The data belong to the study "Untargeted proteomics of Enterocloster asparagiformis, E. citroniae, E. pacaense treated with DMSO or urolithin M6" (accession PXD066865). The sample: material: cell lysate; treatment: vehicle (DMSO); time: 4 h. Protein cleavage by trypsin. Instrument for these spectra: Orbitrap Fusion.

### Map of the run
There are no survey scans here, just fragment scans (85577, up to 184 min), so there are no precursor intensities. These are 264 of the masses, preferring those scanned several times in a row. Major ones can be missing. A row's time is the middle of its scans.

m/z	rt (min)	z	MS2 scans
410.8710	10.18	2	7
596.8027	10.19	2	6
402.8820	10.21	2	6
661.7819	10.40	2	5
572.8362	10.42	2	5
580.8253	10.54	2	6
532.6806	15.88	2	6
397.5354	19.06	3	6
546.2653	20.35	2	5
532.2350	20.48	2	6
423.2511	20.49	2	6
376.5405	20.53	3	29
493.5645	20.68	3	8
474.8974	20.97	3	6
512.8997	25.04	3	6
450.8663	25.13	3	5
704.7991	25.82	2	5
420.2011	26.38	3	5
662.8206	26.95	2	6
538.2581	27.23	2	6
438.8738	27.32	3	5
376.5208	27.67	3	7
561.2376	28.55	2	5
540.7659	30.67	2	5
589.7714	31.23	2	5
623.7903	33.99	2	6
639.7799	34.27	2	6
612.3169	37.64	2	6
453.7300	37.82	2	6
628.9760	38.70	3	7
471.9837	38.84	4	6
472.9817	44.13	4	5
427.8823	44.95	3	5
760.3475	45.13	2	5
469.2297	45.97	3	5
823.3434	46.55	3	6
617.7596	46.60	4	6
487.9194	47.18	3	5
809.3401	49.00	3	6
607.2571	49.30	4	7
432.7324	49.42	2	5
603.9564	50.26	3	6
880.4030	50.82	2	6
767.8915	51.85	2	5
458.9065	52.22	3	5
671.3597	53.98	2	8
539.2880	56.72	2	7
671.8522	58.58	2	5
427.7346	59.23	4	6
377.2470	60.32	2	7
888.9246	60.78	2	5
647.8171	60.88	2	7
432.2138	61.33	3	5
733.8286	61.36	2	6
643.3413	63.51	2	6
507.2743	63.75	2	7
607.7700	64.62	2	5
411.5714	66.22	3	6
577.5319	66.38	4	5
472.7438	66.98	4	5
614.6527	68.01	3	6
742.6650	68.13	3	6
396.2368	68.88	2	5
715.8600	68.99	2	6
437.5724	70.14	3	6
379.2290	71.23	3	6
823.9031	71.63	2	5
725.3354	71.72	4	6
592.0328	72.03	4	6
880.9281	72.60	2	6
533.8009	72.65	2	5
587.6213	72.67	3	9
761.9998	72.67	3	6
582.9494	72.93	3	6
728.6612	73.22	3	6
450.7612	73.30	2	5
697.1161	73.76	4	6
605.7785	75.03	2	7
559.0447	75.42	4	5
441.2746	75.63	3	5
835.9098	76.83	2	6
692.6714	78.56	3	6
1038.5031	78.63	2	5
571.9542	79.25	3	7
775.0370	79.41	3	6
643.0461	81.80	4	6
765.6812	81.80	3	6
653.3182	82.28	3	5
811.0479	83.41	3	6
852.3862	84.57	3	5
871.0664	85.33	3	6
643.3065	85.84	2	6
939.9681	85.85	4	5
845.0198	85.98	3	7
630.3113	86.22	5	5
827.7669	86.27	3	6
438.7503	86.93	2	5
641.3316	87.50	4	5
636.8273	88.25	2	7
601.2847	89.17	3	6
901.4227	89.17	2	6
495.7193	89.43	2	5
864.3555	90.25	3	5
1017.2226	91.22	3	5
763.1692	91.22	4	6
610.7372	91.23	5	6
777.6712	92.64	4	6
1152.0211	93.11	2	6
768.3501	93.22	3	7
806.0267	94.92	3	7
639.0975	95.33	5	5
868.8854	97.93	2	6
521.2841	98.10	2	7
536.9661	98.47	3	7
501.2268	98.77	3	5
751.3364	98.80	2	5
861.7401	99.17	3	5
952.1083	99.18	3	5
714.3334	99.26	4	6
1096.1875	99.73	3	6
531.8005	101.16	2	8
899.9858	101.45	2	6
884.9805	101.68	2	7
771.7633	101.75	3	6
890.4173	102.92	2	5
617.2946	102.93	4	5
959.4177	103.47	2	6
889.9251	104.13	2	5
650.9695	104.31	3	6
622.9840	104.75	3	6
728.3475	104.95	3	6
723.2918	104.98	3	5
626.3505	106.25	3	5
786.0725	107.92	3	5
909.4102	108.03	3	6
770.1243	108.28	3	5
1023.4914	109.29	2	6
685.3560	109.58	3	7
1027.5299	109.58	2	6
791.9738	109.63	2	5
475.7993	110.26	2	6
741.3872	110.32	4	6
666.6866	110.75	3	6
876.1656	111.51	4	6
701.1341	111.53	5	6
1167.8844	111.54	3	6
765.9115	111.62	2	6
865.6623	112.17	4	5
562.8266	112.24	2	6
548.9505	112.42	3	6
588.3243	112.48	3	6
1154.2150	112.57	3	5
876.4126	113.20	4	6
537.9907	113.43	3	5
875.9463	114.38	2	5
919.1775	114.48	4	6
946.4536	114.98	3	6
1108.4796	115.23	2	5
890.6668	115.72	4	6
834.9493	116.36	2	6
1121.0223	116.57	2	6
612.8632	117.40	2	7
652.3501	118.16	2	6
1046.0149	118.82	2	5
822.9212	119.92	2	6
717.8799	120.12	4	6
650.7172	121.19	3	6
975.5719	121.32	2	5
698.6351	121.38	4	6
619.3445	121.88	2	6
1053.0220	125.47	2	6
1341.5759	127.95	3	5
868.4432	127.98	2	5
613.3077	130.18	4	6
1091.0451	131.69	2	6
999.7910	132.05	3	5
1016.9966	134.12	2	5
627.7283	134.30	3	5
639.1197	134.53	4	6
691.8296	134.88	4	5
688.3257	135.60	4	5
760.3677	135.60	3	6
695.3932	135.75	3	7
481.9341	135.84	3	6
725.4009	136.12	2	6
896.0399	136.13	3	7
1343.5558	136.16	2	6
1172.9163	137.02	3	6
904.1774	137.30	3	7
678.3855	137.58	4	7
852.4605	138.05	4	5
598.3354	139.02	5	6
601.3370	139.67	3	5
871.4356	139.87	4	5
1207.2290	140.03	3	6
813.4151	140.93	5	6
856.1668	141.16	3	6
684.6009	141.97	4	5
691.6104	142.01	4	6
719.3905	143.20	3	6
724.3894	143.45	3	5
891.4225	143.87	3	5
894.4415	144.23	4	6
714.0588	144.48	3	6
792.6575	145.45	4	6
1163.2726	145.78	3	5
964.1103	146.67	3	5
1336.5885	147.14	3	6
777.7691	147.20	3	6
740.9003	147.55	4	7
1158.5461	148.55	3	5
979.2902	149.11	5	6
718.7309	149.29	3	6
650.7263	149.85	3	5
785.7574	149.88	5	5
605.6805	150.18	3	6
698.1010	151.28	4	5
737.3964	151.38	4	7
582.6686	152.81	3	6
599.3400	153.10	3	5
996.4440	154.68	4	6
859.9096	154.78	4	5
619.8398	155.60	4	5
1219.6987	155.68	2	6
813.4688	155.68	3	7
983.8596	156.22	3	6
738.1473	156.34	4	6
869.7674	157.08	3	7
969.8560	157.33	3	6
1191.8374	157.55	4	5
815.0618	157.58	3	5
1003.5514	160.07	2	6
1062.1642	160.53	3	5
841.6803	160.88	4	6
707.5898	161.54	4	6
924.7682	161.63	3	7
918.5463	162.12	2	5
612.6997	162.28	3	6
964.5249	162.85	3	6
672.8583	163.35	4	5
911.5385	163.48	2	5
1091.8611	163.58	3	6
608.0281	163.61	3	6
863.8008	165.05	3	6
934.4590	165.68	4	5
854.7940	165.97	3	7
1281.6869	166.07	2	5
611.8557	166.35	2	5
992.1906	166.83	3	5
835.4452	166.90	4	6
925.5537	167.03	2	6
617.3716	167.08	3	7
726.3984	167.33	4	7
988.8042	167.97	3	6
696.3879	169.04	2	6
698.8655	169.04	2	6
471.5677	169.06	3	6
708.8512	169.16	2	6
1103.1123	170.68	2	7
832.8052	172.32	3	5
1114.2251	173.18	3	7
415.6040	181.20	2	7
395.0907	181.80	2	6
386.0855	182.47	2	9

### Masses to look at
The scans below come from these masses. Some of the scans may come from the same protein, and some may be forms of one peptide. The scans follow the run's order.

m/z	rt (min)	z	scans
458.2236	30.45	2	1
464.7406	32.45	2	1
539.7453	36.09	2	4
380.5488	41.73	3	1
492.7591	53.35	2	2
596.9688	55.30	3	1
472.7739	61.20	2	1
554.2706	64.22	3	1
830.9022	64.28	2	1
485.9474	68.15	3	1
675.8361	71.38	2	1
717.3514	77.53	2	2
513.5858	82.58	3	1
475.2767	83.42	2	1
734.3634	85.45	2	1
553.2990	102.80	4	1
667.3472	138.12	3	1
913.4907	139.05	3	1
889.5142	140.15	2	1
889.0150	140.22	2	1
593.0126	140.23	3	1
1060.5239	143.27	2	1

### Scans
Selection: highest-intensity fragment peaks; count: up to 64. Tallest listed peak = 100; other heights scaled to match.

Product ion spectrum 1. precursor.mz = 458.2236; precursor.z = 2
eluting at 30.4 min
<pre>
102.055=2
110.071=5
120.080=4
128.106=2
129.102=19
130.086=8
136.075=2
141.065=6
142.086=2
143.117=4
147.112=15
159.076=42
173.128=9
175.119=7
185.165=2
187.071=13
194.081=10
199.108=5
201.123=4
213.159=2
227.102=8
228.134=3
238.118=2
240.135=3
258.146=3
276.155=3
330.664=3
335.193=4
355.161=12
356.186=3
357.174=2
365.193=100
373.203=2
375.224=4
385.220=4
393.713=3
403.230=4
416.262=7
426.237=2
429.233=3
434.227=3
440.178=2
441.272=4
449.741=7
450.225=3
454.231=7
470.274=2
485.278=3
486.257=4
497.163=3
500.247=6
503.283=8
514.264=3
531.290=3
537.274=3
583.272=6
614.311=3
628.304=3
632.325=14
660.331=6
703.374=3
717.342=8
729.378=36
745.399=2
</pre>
Annotation: y1 (147.112), y2 (276.155), y3 (375.224), y4 (503.283), y5 (632.325), y6 (729.378), y6++ (365.193), b2 (187.071), y1-H2O (129.102), y1-NH3 (130.086), y2-H2O (258.146), y4-NH3 (486.257), y5-H2O (614.311), y6-H2O++ (356.186), a2 (159.076), internal PE-CO (199.108), internal PE (227.102), internal QV (228.134), internal PEQ (355.161), internal EQV (357.174), internal PEQV (454.231), internal PEQVE (583.272), imm E (102.055)
Match: DAPEQVEK
Probability correct: 0.95
Alternatives: none found

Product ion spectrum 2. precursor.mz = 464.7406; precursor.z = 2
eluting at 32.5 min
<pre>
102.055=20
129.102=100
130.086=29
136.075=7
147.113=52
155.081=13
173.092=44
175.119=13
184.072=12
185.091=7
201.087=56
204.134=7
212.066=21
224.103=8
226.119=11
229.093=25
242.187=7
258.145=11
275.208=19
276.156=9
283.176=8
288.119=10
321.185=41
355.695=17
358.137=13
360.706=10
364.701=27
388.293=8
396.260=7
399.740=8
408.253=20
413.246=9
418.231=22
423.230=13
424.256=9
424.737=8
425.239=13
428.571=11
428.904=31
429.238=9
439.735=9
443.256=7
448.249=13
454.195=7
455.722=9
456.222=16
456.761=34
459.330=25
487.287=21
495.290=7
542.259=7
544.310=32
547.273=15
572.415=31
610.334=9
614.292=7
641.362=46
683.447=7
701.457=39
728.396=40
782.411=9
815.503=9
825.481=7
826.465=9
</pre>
Annotation: y1 (147.113), y2 (204.134), y5 (487.287), y6 (544.310), y7 (641.362), y7++ (321.185), y8 (728.396), y8++ (364.701), b2 (201.087), b3 (288.119), y1-H2O (129.102), y1-NH3 (130.086), y8-H2O++ (355.695), a2 (173.092), imm E (102.055)
Match: AESPGPSVGK
Probability correct: 0.99
Alternatives: none found
Further peaks fit a co-eluting peptide: NNELAIKK (2+, m/z 465.27): b2 (229.093), y2 (275.208), b3 (358.137), y3 (388.293), y4 (459.330), b5 (542.259), y5 (572.415), y6 (701.457), y7 (815.503)

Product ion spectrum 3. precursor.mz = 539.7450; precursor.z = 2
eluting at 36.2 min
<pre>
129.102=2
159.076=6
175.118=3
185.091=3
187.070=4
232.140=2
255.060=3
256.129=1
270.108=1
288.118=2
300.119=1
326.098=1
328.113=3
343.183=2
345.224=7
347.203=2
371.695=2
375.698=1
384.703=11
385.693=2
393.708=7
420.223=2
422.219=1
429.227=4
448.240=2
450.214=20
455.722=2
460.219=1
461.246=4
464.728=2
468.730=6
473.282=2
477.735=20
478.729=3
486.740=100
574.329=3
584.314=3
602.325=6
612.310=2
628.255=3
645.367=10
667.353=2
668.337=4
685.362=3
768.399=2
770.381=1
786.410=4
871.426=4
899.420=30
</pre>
Annotation: nothing assigned
Match: unknown

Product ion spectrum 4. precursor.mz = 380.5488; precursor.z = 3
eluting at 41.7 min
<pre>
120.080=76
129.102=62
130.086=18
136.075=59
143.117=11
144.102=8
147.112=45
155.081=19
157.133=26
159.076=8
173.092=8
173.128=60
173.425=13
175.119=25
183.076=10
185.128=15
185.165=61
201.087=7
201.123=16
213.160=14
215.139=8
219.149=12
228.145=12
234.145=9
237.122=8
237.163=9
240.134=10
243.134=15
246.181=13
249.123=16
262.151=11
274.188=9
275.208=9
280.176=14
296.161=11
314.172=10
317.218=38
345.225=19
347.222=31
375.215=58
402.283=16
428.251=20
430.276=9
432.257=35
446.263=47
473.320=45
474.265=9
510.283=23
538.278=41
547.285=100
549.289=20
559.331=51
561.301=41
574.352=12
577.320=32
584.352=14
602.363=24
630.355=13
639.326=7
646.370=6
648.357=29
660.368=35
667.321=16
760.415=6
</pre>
Annotation: y1 (147.112), y3 (402.283), y4 (473.320), y4++ (237.163), y5 (602.363), b2 (228.145), b3 (375.215), b4 (538.278), b5 (667.321), y1-H2O (129.102), y1-NH3 (130.086), y5-H2O (584.352), a3 (347.222), a4 (510.283), a5 (639.326), imm F (120.080), imm Y (136.075)
Match: RAFYEAVRK
Probability correct: 0.99
Alternatives: none found

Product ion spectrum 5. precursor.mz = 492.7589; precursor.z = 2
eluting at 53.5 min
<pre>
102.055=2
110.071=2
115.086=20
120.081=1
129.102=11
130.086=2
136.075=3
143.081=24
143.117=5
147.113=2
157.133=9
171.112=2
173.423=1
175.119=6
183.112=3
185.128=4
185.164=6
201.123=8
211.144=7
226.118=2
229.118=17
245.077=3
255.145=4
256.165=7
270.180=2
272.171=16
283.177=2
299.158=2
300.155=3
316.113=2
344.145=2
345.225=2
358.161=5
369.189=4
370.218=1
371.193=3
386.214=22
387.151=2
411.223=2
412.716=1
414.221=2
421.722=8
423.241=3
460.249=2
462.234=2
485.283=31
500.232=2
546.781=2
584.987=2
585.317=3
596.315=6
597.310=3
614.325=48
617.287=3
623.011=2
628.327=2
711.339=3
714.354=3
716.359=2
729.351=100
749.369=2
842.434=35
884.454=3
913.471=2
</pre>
Annotation: y1 (175.119), y2 (272.171), y3 (386.214), y4 (485.283), y5 (614.325), y6 (729.351), y7 (842.434), y7++ (421.722), y8 (913.471), b2 (143.081), b3 (256.165), b4 (371.193), b5 (500.232), y2-NH3 (255.145), y3-NH3 (369.189), y5-H2O (596.315), y6-H2O (711.339), y7-H2O++ (412.716), a2 (115.086), internal AL-CO (157.133), internal AL (185.128), internal LD-CO (201.123), internal LD (229.118), internal DE (245.077), internal ALD (300.155), internal DEV (344.145), internal LDE (358.161), imm E (102.055)
Match: AALDEVNPR
Probability correct: 0.99
Alternatives: none found

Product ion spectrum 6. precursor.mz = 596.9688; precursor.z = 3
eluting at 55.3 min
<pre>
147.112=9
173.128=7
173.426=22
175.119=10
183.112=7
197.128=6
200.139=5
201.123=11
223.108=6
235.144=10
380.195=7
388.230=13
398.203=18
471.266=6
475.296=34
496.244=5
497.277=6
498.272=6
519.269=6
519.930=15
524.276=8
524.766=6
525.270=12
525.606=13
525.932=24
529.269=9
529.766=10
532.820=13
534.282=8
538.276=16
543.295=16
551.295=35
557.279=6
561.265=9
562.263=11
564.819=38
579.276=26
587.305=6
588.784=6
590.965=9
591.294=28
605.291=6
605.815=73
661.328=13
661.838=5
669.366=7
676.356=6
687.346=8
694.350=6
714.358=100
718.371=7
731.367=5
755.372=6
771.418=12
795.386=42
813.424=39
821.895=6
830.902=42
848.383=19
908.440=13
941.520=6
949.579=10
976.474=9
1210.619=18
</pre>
Annotation: y1 (175.119), y3 (388.230), y4 (551.295), y5 (714.358), y6 (813.424), y7 (941.520), y7++ (471.266), y10 (1210.619), y10++ (605.815), y13++ (795.386), y14++ (830.902), b2 (200.139), b5 (579.276), b8 (848.383), b9 (976.474), b10++ (538.276), y11-H2O++ (661.328), y14-H2O++ (821.895), b2-NH3 (183.112), b5-H2O (561.265), b10-H2O++ (529.269), b10-NH3++ (529.766), p-H2O+++ (590.965), p-NH3+++ (591.294), internal PGDK (398.203), internal VYYV (525.270)
Match: KASYEPGDKVYYVNR
Probability correct: 0.95
Alternatives: none found

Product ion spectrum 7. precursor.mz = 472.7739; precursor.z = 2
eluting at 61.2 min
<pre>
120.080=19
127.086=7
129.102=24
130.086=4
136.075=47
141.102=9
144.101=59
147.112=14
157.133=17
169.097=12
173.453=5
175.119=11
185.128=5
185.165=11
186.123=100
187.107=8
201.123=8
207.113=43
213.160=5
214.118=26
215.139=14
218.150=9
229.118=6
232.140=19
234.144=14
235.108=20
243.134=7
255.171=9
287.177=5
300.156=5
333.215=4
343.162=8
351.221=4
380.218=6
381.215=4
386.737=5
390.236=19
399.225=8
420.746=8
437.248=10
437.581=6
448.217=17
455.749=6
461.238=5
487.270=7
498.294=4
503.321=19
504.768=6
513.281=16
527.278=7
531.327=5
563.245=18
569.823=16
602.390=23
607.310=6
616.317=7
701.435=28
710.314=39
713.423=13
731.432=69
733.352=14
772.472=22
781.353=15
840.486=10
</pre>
Annotation: y1 (147.112), y2 (234.144), y3 (333.215), y4 (390.236), y5 (503.321), y6 (602.390), y7 (731.432), b2 (214.118), b3 (343.162), y1-H2O (129.102), y1-NH3 (130.086), y4-NH3++ (187.107), y7-H2O (713.423), a2 (186.123), internal EVIG (399.225)
Match: NVEVIGVSK
Probability correct: 0.99
Alternatives: none found
Further peaks fit a co-eluting peptide: YAFDTDGR (2+, m/z 472.71): y1 (175.119), y2 (232.140), b2 (235.108), y4 (448.217), y5 (563.245), y6 (710.314), y7 (781.353)

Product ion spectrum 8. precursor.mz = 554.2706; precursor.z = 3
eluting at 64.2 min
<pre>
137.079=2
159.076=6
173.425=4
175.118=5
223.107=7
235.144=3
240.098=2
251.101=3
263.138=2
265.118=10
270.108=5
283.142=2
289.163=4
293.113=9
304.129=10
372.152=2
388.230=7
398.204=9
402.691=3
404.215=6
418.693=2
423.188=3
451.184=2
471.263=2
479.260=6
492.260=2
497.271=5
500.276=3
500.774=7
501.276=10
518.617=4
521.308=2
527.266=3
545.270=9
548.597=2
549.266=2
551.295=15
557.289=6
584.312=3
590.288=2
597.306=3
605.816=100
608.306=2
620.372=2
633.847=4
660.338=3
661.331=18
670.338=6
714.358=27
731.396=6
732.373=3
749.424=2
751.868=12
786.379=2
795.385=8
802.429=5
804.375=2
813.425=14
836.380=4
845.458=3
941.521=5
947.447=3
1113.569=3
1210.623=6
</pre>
Compared with scan 6, the neutral mass is about 128.09 Da lighter. Recurring here: that scan's y4, y5, y6, y7, y7++, y10, y10++ and y13++. Moved by the same mass: that scan's b5 to 451.184 (b4 here).
Annotation: y1 (175.118), y2 (289.163), y3 (388.230), y4 (551.295), y5 (714.358), y6 (813.425), y7 (941.521), y7++ (471.263), y9 (1113.569), y9++ (557.289), y10 (1210.623), y10++ (605.816), y11++ (670.338), y12++ (751.868), y13++ (795.385), b2 (159.076), b4 (451.184), b9 (947.447), y10-NH3++ (597.306), y11-H2O++ (661.331), y13-H2O++ (786.379), b3-H2O (304.129), a4 (423.188), p-NH3+++ (548.597), internal SY-CO (223.107), internal VY-CO (235.144), internal SY (251.101), internal VY (263.138), internal YE-CO (265.118), internal PGD (270.108), internal YE (293.113), internal PGDK (398.204), internal PGDKV (497.271), internal PGDKVY (660.338)
Match: ASYEPGDKVYYVNR
Probability correct: 0.99
Alternatives: none found

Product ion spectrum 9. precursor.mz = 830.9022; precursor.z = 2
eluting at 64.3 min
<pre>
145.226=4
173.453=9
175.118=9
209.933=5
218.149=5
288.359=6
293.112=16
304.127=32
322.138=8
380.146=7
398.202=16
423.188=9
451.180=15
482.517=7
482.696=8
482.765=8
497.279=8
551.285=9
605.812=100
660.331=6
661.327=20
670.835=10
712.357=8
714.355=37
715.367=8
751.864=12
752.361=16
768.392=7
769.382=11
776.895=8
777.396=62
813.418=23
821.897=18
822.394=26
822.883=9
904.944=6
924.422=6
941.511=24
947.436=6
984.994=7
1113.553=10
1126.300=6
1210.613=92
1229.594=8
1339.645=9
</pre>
The same neutral mass as scan 8, at another charge and at about the same time. Shared peaks include that scan's y4, y5, y6, y7, y9, y10, y10++ and y12++.
Annotation: y1 (175.118), y4 (551.285), y5 (714.355), y6 (813.418), y7 (941.511), y9 (1113.553), y10 (1210.613), y10++ (605.812), y11 (1339.645), y12++ (751.864), b3 (322.138), b4 (451.180), b9 (947.436), y11-H2O++ (661.327), b3-H2O (304.127), a4 (423.188), p-H2O++ (821.897), p-NH3++ (822.394), internal YE (293.112), internal PGDK (398.202), internal PGDKVY (660.331), y12++ M+1 (752.361)
Match: ASYEPGDKVYYVNR
Probability correct: 0.99
Alternatives: none found

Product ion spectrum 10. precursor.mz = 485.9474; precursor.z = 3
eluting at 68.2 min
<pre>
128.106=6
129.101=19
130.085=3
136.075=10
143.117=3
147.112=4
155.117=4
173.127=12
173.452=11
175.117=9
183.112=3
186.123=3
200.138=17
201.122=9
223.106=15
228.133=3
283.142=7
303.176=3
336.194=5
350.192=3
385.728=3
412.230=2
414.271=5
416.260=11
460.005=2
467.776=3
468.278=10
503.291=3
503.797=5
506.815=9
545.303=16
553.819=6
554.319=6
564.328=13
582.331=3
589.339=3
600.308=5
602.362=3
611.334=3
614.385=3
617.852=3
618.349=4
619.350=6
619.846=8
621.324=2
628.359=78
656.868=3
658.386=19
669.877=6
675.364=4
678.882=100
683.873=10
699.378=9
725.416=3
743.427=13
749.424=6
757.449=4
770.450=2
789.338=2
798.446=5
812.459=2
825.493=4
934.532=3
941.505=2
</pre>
Annotation: y1 (175.117), y2 (303.176), y3 (416.260), y4 (545.303), y5 (658.386), y6 (757.449), y8++ (506.815), y9++ (564.328), y10++ (628.359), y11++ (678.882), b2 (201.122), b5 (600.308), b6 (699.378), b6++ (350.192), b7 (798.446), y10-H2O++ (619.350), y10-NH3++ (619.846), y11-H2O++ (669.877), b2-H2O (183.112), a2 (173.127), a7 (770.450)
Match: VTQDRVVLEIQR
Probability correct: 0.99
Alternatives: none found

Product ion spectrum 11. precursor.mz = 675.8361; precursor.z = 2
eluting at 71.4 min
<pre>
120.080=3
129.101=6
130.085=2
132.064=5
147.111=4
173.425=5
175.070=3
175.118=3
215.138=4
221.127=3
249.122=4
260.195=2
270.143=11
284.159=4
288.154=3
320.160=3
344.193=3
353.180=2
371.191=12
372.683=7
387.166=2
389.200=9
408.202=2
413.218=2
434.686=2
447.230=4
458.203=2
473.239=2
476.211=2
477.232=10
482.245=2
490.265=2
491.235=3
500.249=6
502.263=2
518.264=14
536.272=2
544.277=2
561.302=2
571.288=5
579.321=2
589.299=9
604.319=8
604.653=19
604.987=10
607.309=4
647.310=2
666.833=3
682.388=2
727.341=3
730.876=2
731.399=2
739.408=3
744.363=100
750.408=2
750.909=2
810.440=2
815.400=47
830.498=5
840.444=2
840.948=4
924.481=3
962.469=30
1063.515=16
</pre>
Annotation: y1 (175.118), y4 (447.230), y5 (518.264), y6 (647.310), y7 (744.363), y7++ (372.683), y8 (815.400), y8++ (408.202), y9 (962.469), y10 (1063.515), b2 (175.070), b3 (288.154), b4 (389.200), b5 (536.272), b6 (607.309), y5-H2O (500.249), y7-NH3 (727.341), b3-H2O (270.143), b4-H2O (371.191), b6-H2O (589.299), p-H2O++ (666.833), internal LT (215.138), internal TF-CO (221.127), internal TF (249.122), internal TFA (320.160), imm F (120.080)
Match: SSLTFAPEAGSQR
Probability correct: 0.99
Alternatives: none found

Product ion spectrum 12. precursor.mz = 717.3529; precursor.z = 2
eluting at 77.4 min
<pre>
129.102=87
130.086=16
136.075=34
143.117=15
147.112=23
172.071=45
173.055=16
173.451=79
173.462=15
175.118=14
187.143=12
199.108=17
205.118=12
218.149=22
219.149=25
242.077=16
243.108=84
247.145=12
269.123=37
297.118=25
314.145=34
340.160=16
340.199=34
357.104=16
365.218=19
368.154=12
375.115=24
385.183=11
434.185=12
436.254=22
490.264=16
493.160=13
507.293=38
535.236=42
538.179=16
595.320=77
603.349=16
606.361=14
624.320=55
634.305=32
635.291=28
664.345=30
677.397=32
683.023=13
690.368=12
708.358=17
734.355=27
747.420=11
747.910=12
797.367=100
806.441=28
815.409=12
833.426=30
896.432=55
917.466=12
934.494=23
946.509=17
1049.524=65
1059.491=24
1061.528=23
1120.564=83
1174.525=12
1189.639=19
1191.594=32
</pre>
Annotation: y1 (147.112), y2 (218.149), y3 (365.218), y4 (436.254), y5 (507.293), y6 (606.361), y7 (677.397), y8 (806.441), y9 (934.494), y10 (1049.524), y11 (1120.564), y12 (1191.594), b2 (172.071), b3 (243.108), b4 (314.145), b5 (385.183), y1-H2O (129.102), y1-NH3 (130.086), y5-NH3 (490.264), y9-NH3 (917.466), b4-NH3 (297.118), b5-NH3 (368.154), p-H2O++ (708.358)
Match: GNAAADQEAVAAFAK
Probability correct: 0.99
Alternatives: none found

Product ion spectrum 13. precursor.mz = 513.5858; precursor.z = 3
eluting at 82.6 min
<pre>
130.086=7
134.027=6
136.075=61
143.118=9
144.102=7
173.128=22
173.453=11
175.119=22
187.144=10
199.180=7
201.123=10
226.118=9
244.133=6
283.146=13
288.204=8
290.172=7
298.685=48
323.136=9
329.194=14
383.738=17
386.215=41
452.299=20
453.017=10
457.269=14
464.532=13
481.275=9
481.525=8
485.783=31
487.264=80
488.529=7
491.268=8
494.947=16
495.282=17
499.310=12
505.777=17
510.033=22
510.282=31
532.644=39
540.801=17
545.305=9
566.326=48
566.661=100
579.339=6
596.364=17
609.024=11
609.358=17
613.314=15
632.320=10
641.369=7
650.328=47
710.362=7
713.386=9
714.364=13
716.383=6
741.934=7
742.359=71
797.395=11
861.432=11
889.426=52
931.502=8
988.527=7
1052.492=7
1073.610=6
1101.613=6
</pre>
Annotation: y1 (175.119), y3 (329.194), y4 (386.215), y5 (487.264), y5++ (244.133), y6 (650.328), y7 (797.395), b4 (452.299), b5 (613.314), b6 (742.359), b7 (889.426), b8 (1052.492), y6-H2O (632.320), a6 (714.364), a7 (861.432), imm Y (136.075)
Match: RVPVC[+58.0055]EFYTGPGR
Probability correct: 0.90
Alternatives: none found

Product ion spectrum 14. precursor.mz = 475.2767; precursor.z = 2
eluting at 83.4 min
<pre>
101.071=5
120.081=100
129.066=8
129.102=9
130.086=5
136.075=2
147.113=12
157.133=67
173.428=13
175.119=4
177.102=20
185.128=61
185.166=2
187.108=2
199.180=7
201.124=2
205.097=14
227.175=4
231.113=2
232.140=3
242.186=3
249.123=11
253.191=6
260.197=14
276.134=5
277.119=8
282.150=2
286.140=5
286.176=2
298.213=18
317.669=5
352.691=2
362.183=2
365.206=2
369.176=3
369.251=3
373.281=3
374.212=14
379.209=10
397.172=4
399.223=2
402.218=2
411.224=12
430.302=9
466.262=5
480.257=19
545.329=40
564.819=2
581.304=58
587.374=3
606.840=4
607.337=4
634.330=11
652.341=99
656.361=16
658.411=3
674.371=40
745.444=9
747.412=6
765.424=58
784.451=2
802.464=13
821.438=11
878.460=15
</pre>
Annotation: y1 (175.119), y2 (232.140), y3 (379.209), y4 (480.257), y5 (581.304), y6 (652.341), y7 (765.424), b2 (185.128), b3 (298.213), b4 (369.251), y3-NH3 (362.183), y5-H2O++ (282.150), y6-H2O (634.330), y6-H2O++ (317.669), y7-H2O (747.412), y7-H2O++ (374.212), a2 (157.133), internal FG-CO (177.102), internal LI-CO (199.180), internal FG (205.097), internal LI (227.175), internal TF-H2O (231.113), internal TF (249.123), internal IAT (286.176), imm F (120.081)
Match: ALIATTFGR
Probability correct: 0.99
Alternatives: none found

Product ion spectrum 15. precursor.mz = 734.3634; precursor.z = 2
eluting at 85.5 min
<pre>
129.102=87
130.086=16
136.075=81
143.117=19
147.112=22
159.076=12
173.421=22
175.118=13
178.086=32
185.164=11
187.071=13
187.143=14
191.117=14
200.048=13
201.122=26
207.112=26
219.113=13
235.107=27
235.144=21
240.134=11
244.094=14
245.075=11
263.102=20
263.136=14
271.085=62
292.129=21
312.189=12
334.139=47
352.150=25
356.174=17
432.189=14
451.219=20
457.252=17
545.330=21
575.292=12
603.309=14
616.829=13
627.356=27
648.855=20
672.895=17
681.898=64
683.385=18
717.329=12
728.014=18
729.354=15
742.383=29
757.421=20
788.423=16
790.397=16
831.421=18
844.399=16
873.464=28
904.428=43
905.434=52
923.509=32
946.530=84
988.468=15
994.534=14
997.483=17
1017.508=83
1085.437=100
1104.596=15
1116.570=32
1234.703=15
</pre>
Annotation: y1 (147.112), y5 (545.330), y8 (904.428), y9 (1017.508), y10 (1116.570), b3 (352.150), b4 (451.219), y1-H2O (129.102), y1-NH3 (130.086), b3-H2O (334.139), imm Y (136.075)
Match: STYVIDEDGVIEK
Probability correct: 0.90
Alternatives: none found

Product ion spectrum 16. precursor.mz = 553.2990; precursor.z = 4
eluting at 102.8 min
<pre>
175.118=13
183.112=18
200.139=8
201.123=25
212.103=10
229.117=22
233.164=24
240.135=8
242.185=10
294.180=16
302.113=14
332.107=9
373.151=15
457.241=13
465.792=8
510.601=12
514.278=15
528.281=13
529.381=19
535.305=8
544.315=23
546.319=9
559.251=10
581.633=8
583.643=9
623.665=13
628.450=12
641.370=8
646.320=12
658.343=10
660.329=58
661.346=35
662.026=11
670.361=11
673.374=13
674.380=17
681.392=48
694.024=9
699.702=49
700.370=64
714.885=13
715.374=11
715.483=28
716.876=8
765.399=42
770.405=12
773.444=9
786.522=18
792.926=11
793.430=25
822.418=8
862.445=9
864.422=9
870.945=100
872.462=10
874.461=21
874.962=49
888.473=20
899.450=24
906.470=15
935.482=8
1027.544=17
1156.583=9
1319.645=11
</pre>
Annotation: y2 (294.180), y3 (457.241), y4 (528.281), y5 (641.370), y6 (770.405), y7 (899.450), y8 (1027.544), y8++ (514.278), y9 (1156.583), y10 (1319.645), y10++ (660.329), y11++ (716.876), y12++ (765.399), y12+++ (510.601), y13++ (822.418), y14++ (870.945), y15+++ (623.665), y17+++ (699.702), b2 (229.117), b6 (681.392), y14-NH3++ (862.445), a2 (201.123), internal PN (212.103), internal LK (242.185)
Match: LDLKPNPLYEKEEIAYFK
Probability correct: 0.99
Alternatives: none found

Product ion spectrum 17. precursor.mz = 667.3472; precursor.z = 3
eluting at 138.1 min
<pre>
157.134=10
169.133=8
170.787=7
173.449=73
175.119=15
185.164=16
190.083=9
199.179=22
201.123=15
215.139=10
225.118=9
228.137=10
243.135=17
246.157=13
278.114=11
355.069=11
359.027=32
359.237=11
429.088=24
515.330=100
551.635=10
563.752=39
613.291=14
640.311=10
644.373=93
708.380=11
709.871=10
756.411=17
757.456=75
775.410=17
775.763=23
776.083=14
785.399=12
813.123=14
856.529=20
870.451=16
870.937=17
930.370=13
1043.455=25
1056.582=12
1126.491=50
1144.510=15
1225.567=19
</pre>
Annotation: y1 (175.119), y2 (246.157), y3 (359.237), y5 (515.330), y6 (644.373), y7 (757.456), y8 (856.529), b2 (278.114), b7 (930.370), b8 (1043.455), b9 (1144.510), b9-H2O (1126.491), b9-H2O++ (563.752), b10-H2O (1225.567), b10-H2O++ (613.291), internal TV (201.123), internal LT (215.139), internal EL (243.135)
Match: YNWHEAELTVLEGVLAR
Probability correct: 0.99
Alternatives: none found

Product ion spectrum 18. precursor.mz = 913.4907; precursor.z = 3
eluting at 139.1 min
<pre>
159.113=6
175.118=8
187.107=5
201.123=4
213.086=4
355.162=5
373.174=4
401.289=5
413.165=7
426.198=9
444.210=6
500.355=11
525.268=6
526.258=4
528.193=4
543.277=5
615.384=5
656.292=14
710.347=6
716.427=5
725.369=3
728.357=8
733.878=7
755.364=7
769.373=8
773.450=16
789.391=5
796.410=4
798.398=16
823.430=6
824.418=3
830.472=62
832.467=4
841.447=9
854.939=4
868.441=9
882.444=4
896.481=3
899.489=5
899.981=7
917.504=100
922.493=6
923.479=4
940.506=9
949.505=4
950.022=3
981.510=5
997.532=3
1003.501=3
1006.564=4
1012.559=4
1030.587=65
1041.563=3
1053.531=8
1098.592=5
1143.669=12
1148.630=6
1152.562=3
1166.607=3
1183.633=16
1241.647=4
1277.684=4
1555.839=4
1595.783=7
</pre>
Annotation: y1 (175.118), y3 (401.289), y4 (500.355), y5 (615.384), y6 (716.427), y7 (773.450), y8 (830.472), y9 (917.504), y10 (1030.587), y11 (1143.669), y15 (1555.839), y17++ (899.981), y18++ (949.505), y20++ (1041.563), y21++ (1098.592), b2 (187.107), b4 (373.174), b5 (444.210), b6 (543.277), b8 (728.357), b9 (841.447), b10 (940.506), b12 (1183.633), b15++ (733.878), b16 (1595.783), b16++ (798.398), b17++ (854.939), y9-H2O (899.489), y19-NH3++ (997.532), b4-H2O (355.162), b5-H2O (426.198), b6-H2O (525.268), b8-H2O (710.347), b9-H2O (823.430), b9-NH3 (824.418), b10-H2O (922.493), b10-NH3 (923.479), b12-NH3 (1166.607), b15-NH3++ (725.369), b16-H2O++ (789.391), b21-NH3++ (1003.501), b22-H2O++ (1053.531), a2 (159.113), internal IS (201.123), internal DP (213.086), internal PDAE (413.165)
Match: SVADAVNALVKDPDAEIISGGTDVLIR
Probability correct: 0.99
Alternatives: none found

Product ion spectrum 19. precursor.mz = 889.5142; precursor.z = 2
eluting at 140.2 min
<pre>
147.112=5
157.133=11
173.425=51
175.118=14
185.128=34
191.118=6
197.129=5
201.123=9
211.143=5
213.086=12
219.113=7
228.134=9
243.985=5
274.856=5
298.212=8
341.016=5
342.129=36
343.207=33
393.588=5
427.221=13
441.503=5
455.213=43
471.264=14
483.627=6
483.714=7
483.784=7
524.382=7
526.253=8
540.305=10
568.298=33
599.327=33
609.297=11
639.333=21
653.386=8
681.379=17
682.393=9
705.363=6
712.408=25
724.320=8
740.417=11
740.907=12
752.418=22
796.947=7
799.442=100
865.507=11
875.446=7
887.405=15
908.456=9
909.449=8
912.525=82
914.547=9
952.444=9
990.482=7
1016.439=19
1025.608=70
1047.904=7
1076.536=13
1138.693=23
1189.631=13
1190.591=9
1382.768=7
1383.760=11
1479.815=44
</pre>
Annotation: y1 (175.118), y3 (343.207), y4 (471.264), y5 (599.327), y6 (712.408), y7 (799.442), y8 (912.525), y9 (1025.608), y10 (1138.693), y12 (1382.768), y13 (1479.815), y13++ (740.417), y14++ (796.947), b2 (185.128), b3 (298.212), b6 (639.333), b7 (752.418), b8 (865.507), a2 (157.133), internal LS (201.123), internal LP (211.143), internal PD (213.086), internal PDE (342.129), internal LPDE (455.213), internal PDEIL (568.298), internal PDEILL (681.379), y12 M+1 (1383.760)
Match: LALPDEILLSIQQPAR selected as M+1
Probability correct: 0.99
Alternatives: none found

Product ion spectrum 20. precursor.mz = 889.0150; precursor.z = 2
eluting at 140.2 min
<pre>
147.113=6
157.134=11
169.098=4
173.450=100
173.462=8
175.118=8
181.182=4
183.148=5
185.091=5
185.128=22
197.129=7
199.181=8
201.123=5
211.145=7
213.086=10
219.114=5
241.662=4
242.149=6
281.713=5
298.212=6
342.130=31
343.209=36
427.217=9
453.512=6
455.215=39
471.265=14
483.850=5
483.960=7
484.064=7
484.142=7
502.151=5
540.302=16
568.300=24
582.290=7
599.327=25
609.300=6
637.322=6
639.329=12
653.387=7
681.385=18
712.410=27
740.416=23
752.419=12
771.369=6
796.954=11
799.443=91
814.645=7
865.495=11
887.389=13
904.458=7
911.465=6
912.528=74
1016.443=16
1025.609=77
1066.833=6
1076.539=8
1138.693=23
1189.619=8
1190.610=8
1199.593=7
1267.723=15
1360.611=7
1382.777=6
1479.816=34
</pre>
Annotation: y1 (175.118), y3 (343.209), y4 (471.265), y5 (599.327), y6 (712.410), y7 (799.443), y8 (912.528), y9 (1025.609), y10 (1138.693), y11 (1267.723), y12 (1382.777), y13 (1479.816), y13++ (740.416), y14++ (796.954), b2 (185.128), b3 (298.212), b6 (639.329), b7 (752.419), b8 (865.495), y5-NH3 (582.290), a2 (157.134), internal PA (169.098), internal LP-CO (183.148), internal PD-CO (185.091), internal LS (201.123), internal LP (211.145), internal PD (213.086), internal IQ (242.149), internal PDE (342.130), internal LPDE (455.215), internal PDEIL (568.300), internal PDEILL (681.385)
Match: LALPDEILLSIQQPAR
Probability correct: 0.99
Alternatives: none found

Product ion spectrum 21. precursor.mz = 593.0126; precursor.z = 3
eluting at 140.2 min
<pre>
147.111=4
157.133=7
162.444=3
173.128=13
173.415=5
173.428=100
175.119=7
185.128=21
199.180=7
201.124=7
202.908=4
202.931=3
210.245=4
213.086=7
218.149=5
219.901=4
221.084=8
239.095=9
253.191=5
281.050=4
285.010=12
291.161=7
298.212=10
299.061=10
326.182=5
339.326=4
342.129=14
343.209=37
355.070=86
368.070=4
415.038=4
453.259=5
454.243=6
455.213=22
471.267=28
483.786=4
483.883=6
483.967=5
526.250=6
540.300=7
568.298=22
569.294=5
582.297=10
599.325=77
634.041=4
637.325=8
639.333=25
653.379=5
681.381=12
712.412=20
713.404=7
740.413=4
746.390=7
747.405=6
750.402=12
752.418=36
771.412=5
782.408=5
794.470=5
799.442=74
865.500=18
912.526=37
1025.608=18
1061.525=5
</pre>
The same neutral mass as scan 20, at another charge and at about the same time. Shared peaks include that scan's y3, y4, y5, y6, y7, y8, y9 and y13++.
Annotation: y1 (175.119), y3 (343.209), y4 (471.267), y5 (599.325), y6 (712.412), y7 (799.442), y8 (912.526), y9 (1025.608), y13++ (740.413), b2 (185.128), b3 (298.212), b6 (639.333), b7 (752.418), b8 (865.500), y3-NH3 (326.182), y4-H2O (453.259), y4-NH3 (454.243), y5-NH3 (582.297), y7-NH3 (782.408), a2 (157.133), internal LS-CO (173.128), internal LS (201.124), internal PD (213.086), internal PDE (342.129), internal LPDE (455.213), internal PDEIL (568.298), internal PDEILL (681.381)
Match: LALPDEILLSIQQPAR
Probability correct: 0.99
Alternatives: none found

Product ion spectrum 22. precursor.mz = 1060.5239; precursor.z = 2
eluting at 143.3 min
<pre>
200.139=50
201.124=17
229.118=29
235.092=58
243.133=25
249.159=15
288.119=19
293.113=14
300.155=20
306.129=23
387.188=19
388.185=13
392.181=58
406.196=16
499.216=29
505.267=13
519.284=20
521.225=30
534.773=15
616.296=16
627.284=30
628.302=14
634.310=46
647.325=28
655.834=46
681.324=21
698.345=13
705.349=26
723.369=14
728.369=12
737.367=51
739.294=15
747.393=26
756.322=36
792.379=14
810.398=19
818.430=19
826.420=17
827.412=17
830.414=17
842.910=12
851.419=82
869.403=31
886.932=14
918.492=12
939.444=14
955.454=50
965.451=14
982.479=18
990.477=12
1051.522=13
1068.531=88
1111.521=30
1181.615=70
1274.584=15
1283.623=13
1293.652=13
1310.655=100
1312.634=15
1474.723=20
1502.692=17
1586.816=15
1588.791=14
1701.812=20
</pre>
Annotation: y2 (235.092), y3 (306.129), y6 (647.325), y7 (810.398), y8 (939.444), b2 (200.139), b7 (698.345), b9 (955.454), b10 (1068.531), b10++ (534.773), b11 (1181.615), b12 (1310.655), b12++ (655.834), b13++ (737.367), b14 (1586.816), b15 (1701.812), b15++ (851.419), y3-H2O (288.119), y7-H2O (792.379), b7-NH3 (681.324), b12-NH3 (1293.652), b13-H2O++ (728.369), b15-NH3++ (842.910), p-H2O++ (1051.522), internal LD-CO (201.124), internal LD (229.118), internal EI (243.133), internal EY (293.113), internal DLA (300.155), internal DLAS (387.188), internal LEY-H2O (388.185), internal YLD (392.181), internal LEY (406.196), internal PDTNA (499.216), internal YLDL (505.267), internal ILEY (519.284), internal EYLD (521.225)
Match: AKPDTNAQEILEYLDLASE
Probability correct: 0.99
Alternatives: none found

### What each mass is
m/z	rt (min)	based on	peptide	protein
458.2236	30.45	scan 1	DAPEQVEK	M18 family aminopeptidase (A0A3E2VT27)
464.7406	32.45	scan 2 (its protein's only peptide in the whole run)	AESPGPSVGK	TrkH family potassium uptake protein (A0A3E2VHW4) (rests on one peptide)
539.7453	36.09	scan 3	unlabelled	-
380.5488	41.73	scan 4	RAFYEAVRK	FAD binding domain in molybdopterin dehydrogenase (C0D4P0)
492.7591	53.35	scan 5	AALDEVNPR	FAD binding domain in molybdopterin dehydrogenase (C0D4P0)
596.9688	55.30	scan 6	KASYEPGDKVYYVNR	M18 family aminopeptidase (A0A3E2VT27)
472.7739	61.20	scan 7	NVEVIGVSK	thioredoxin-dependent peroxiredoxin (A0AA41FA52)
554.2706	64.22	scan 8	ASYEPGDKVYYVNR	M18 family aminopeptidase (A0A3E2VT27)
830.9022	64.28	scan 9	ASYEPGDKVYYVNR	M18 family aminopeptidase (A0A3E2VT27)
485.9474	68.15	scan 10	VTQDRVVLEIQR	TIGR03960 family B12-binding radical SAM protein (A0AA41FJG3)
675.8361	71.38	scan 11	SSLTFAPEAGSQR	TIGR03960 family B12-binding radical SAM protein (A0AA41FJG3)
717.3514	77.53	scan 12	GNAAADQEAVAAFAK	FAD binding domain in molybdopterin dehydrogenase (C0D4P0)
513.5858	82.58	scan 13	RVPVC[+58.0055]EFYTGPGR	FAD binding domain in molybdopterin dehydrogenase (C0D4P0)
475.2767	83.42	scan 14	ALIATTFGR	M18 family aminopeptidase (A0A3E2VT27)
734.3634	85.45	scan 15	STYVIDEDGVIEK	a variant or close relative of thioredoxin-dependent peroxiredoxin (A0AA41FA52)
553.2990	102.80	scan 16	LDLKPNPLYEKEEIAYFK	M18 family aminopeptidase (A0A3E2VT27)
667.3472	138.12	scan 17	YNWHEAELTVLEGVLAR	TIGR03960 family B12-binding radical SAM protein (A0AA41FJG3)
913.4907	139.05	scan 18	SVADAVNALVKDPDAEIISGGTDVLIR	FAD binding domain in molybdopterin dehydrogenase (C0D4P0)
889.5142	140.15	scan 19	LALPDEILLSIQQPAR selected as M+1	TIGR03960 family B12-binding radical SAM protein (A0AA41FJG3)
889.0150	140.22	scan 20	LALPDEILLSIQQPAR	TIGR03960 family B12-binding radical SAM protein (A0AA41FJG3)
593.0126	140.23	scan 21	LALPDEILLSIQQPAR	TIGR03960 family B12-binding radical SAM protein (A0AA41FJG3)
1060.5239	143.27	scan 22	AKPDTNAQEILEYLDLASE	thioredoxin-dependent peroxiredoxin (A0AA41FA52)

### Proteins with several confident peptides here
- Scans 1, 6, 8, 9, 14 and 16: 5 peptides of M18 family aminopeptidase (GPL26_05530, A0A3E2VT27, Enterocloster citroniae). These scans cover residues 24-31, 71-85, 88-96 and 115-132 of its 464 residues.
- Scans 4, 5, 12, 13 and 18: 5 peptides of FAD binding domain in molybdopterin dehydrogenase (CLOSTASPAR_04235, C0D4P0, [Clostridium] asparagiforme). These scans cover residues 12-38, 145-157, 238-261 and 281-289 of its 296 residues.
- Scans 7, 15 and 22: 3 peptides of thioredoxin-dependent peroxiredoxin (GPL26_00205, A0AA41FA52, Enterocloster citroniae) or of its close relatives.
- Scans 10, 11, 17, 19, 20 and 21: 4 peptides of TIGR03960 family B12-binding radical SAM protein (GPL26_20575, A0AA41FJG3, Enterocloster citroniae). These scans cover residues 4-19, 256-267, 364-376 and 497-513 of its 622 residues.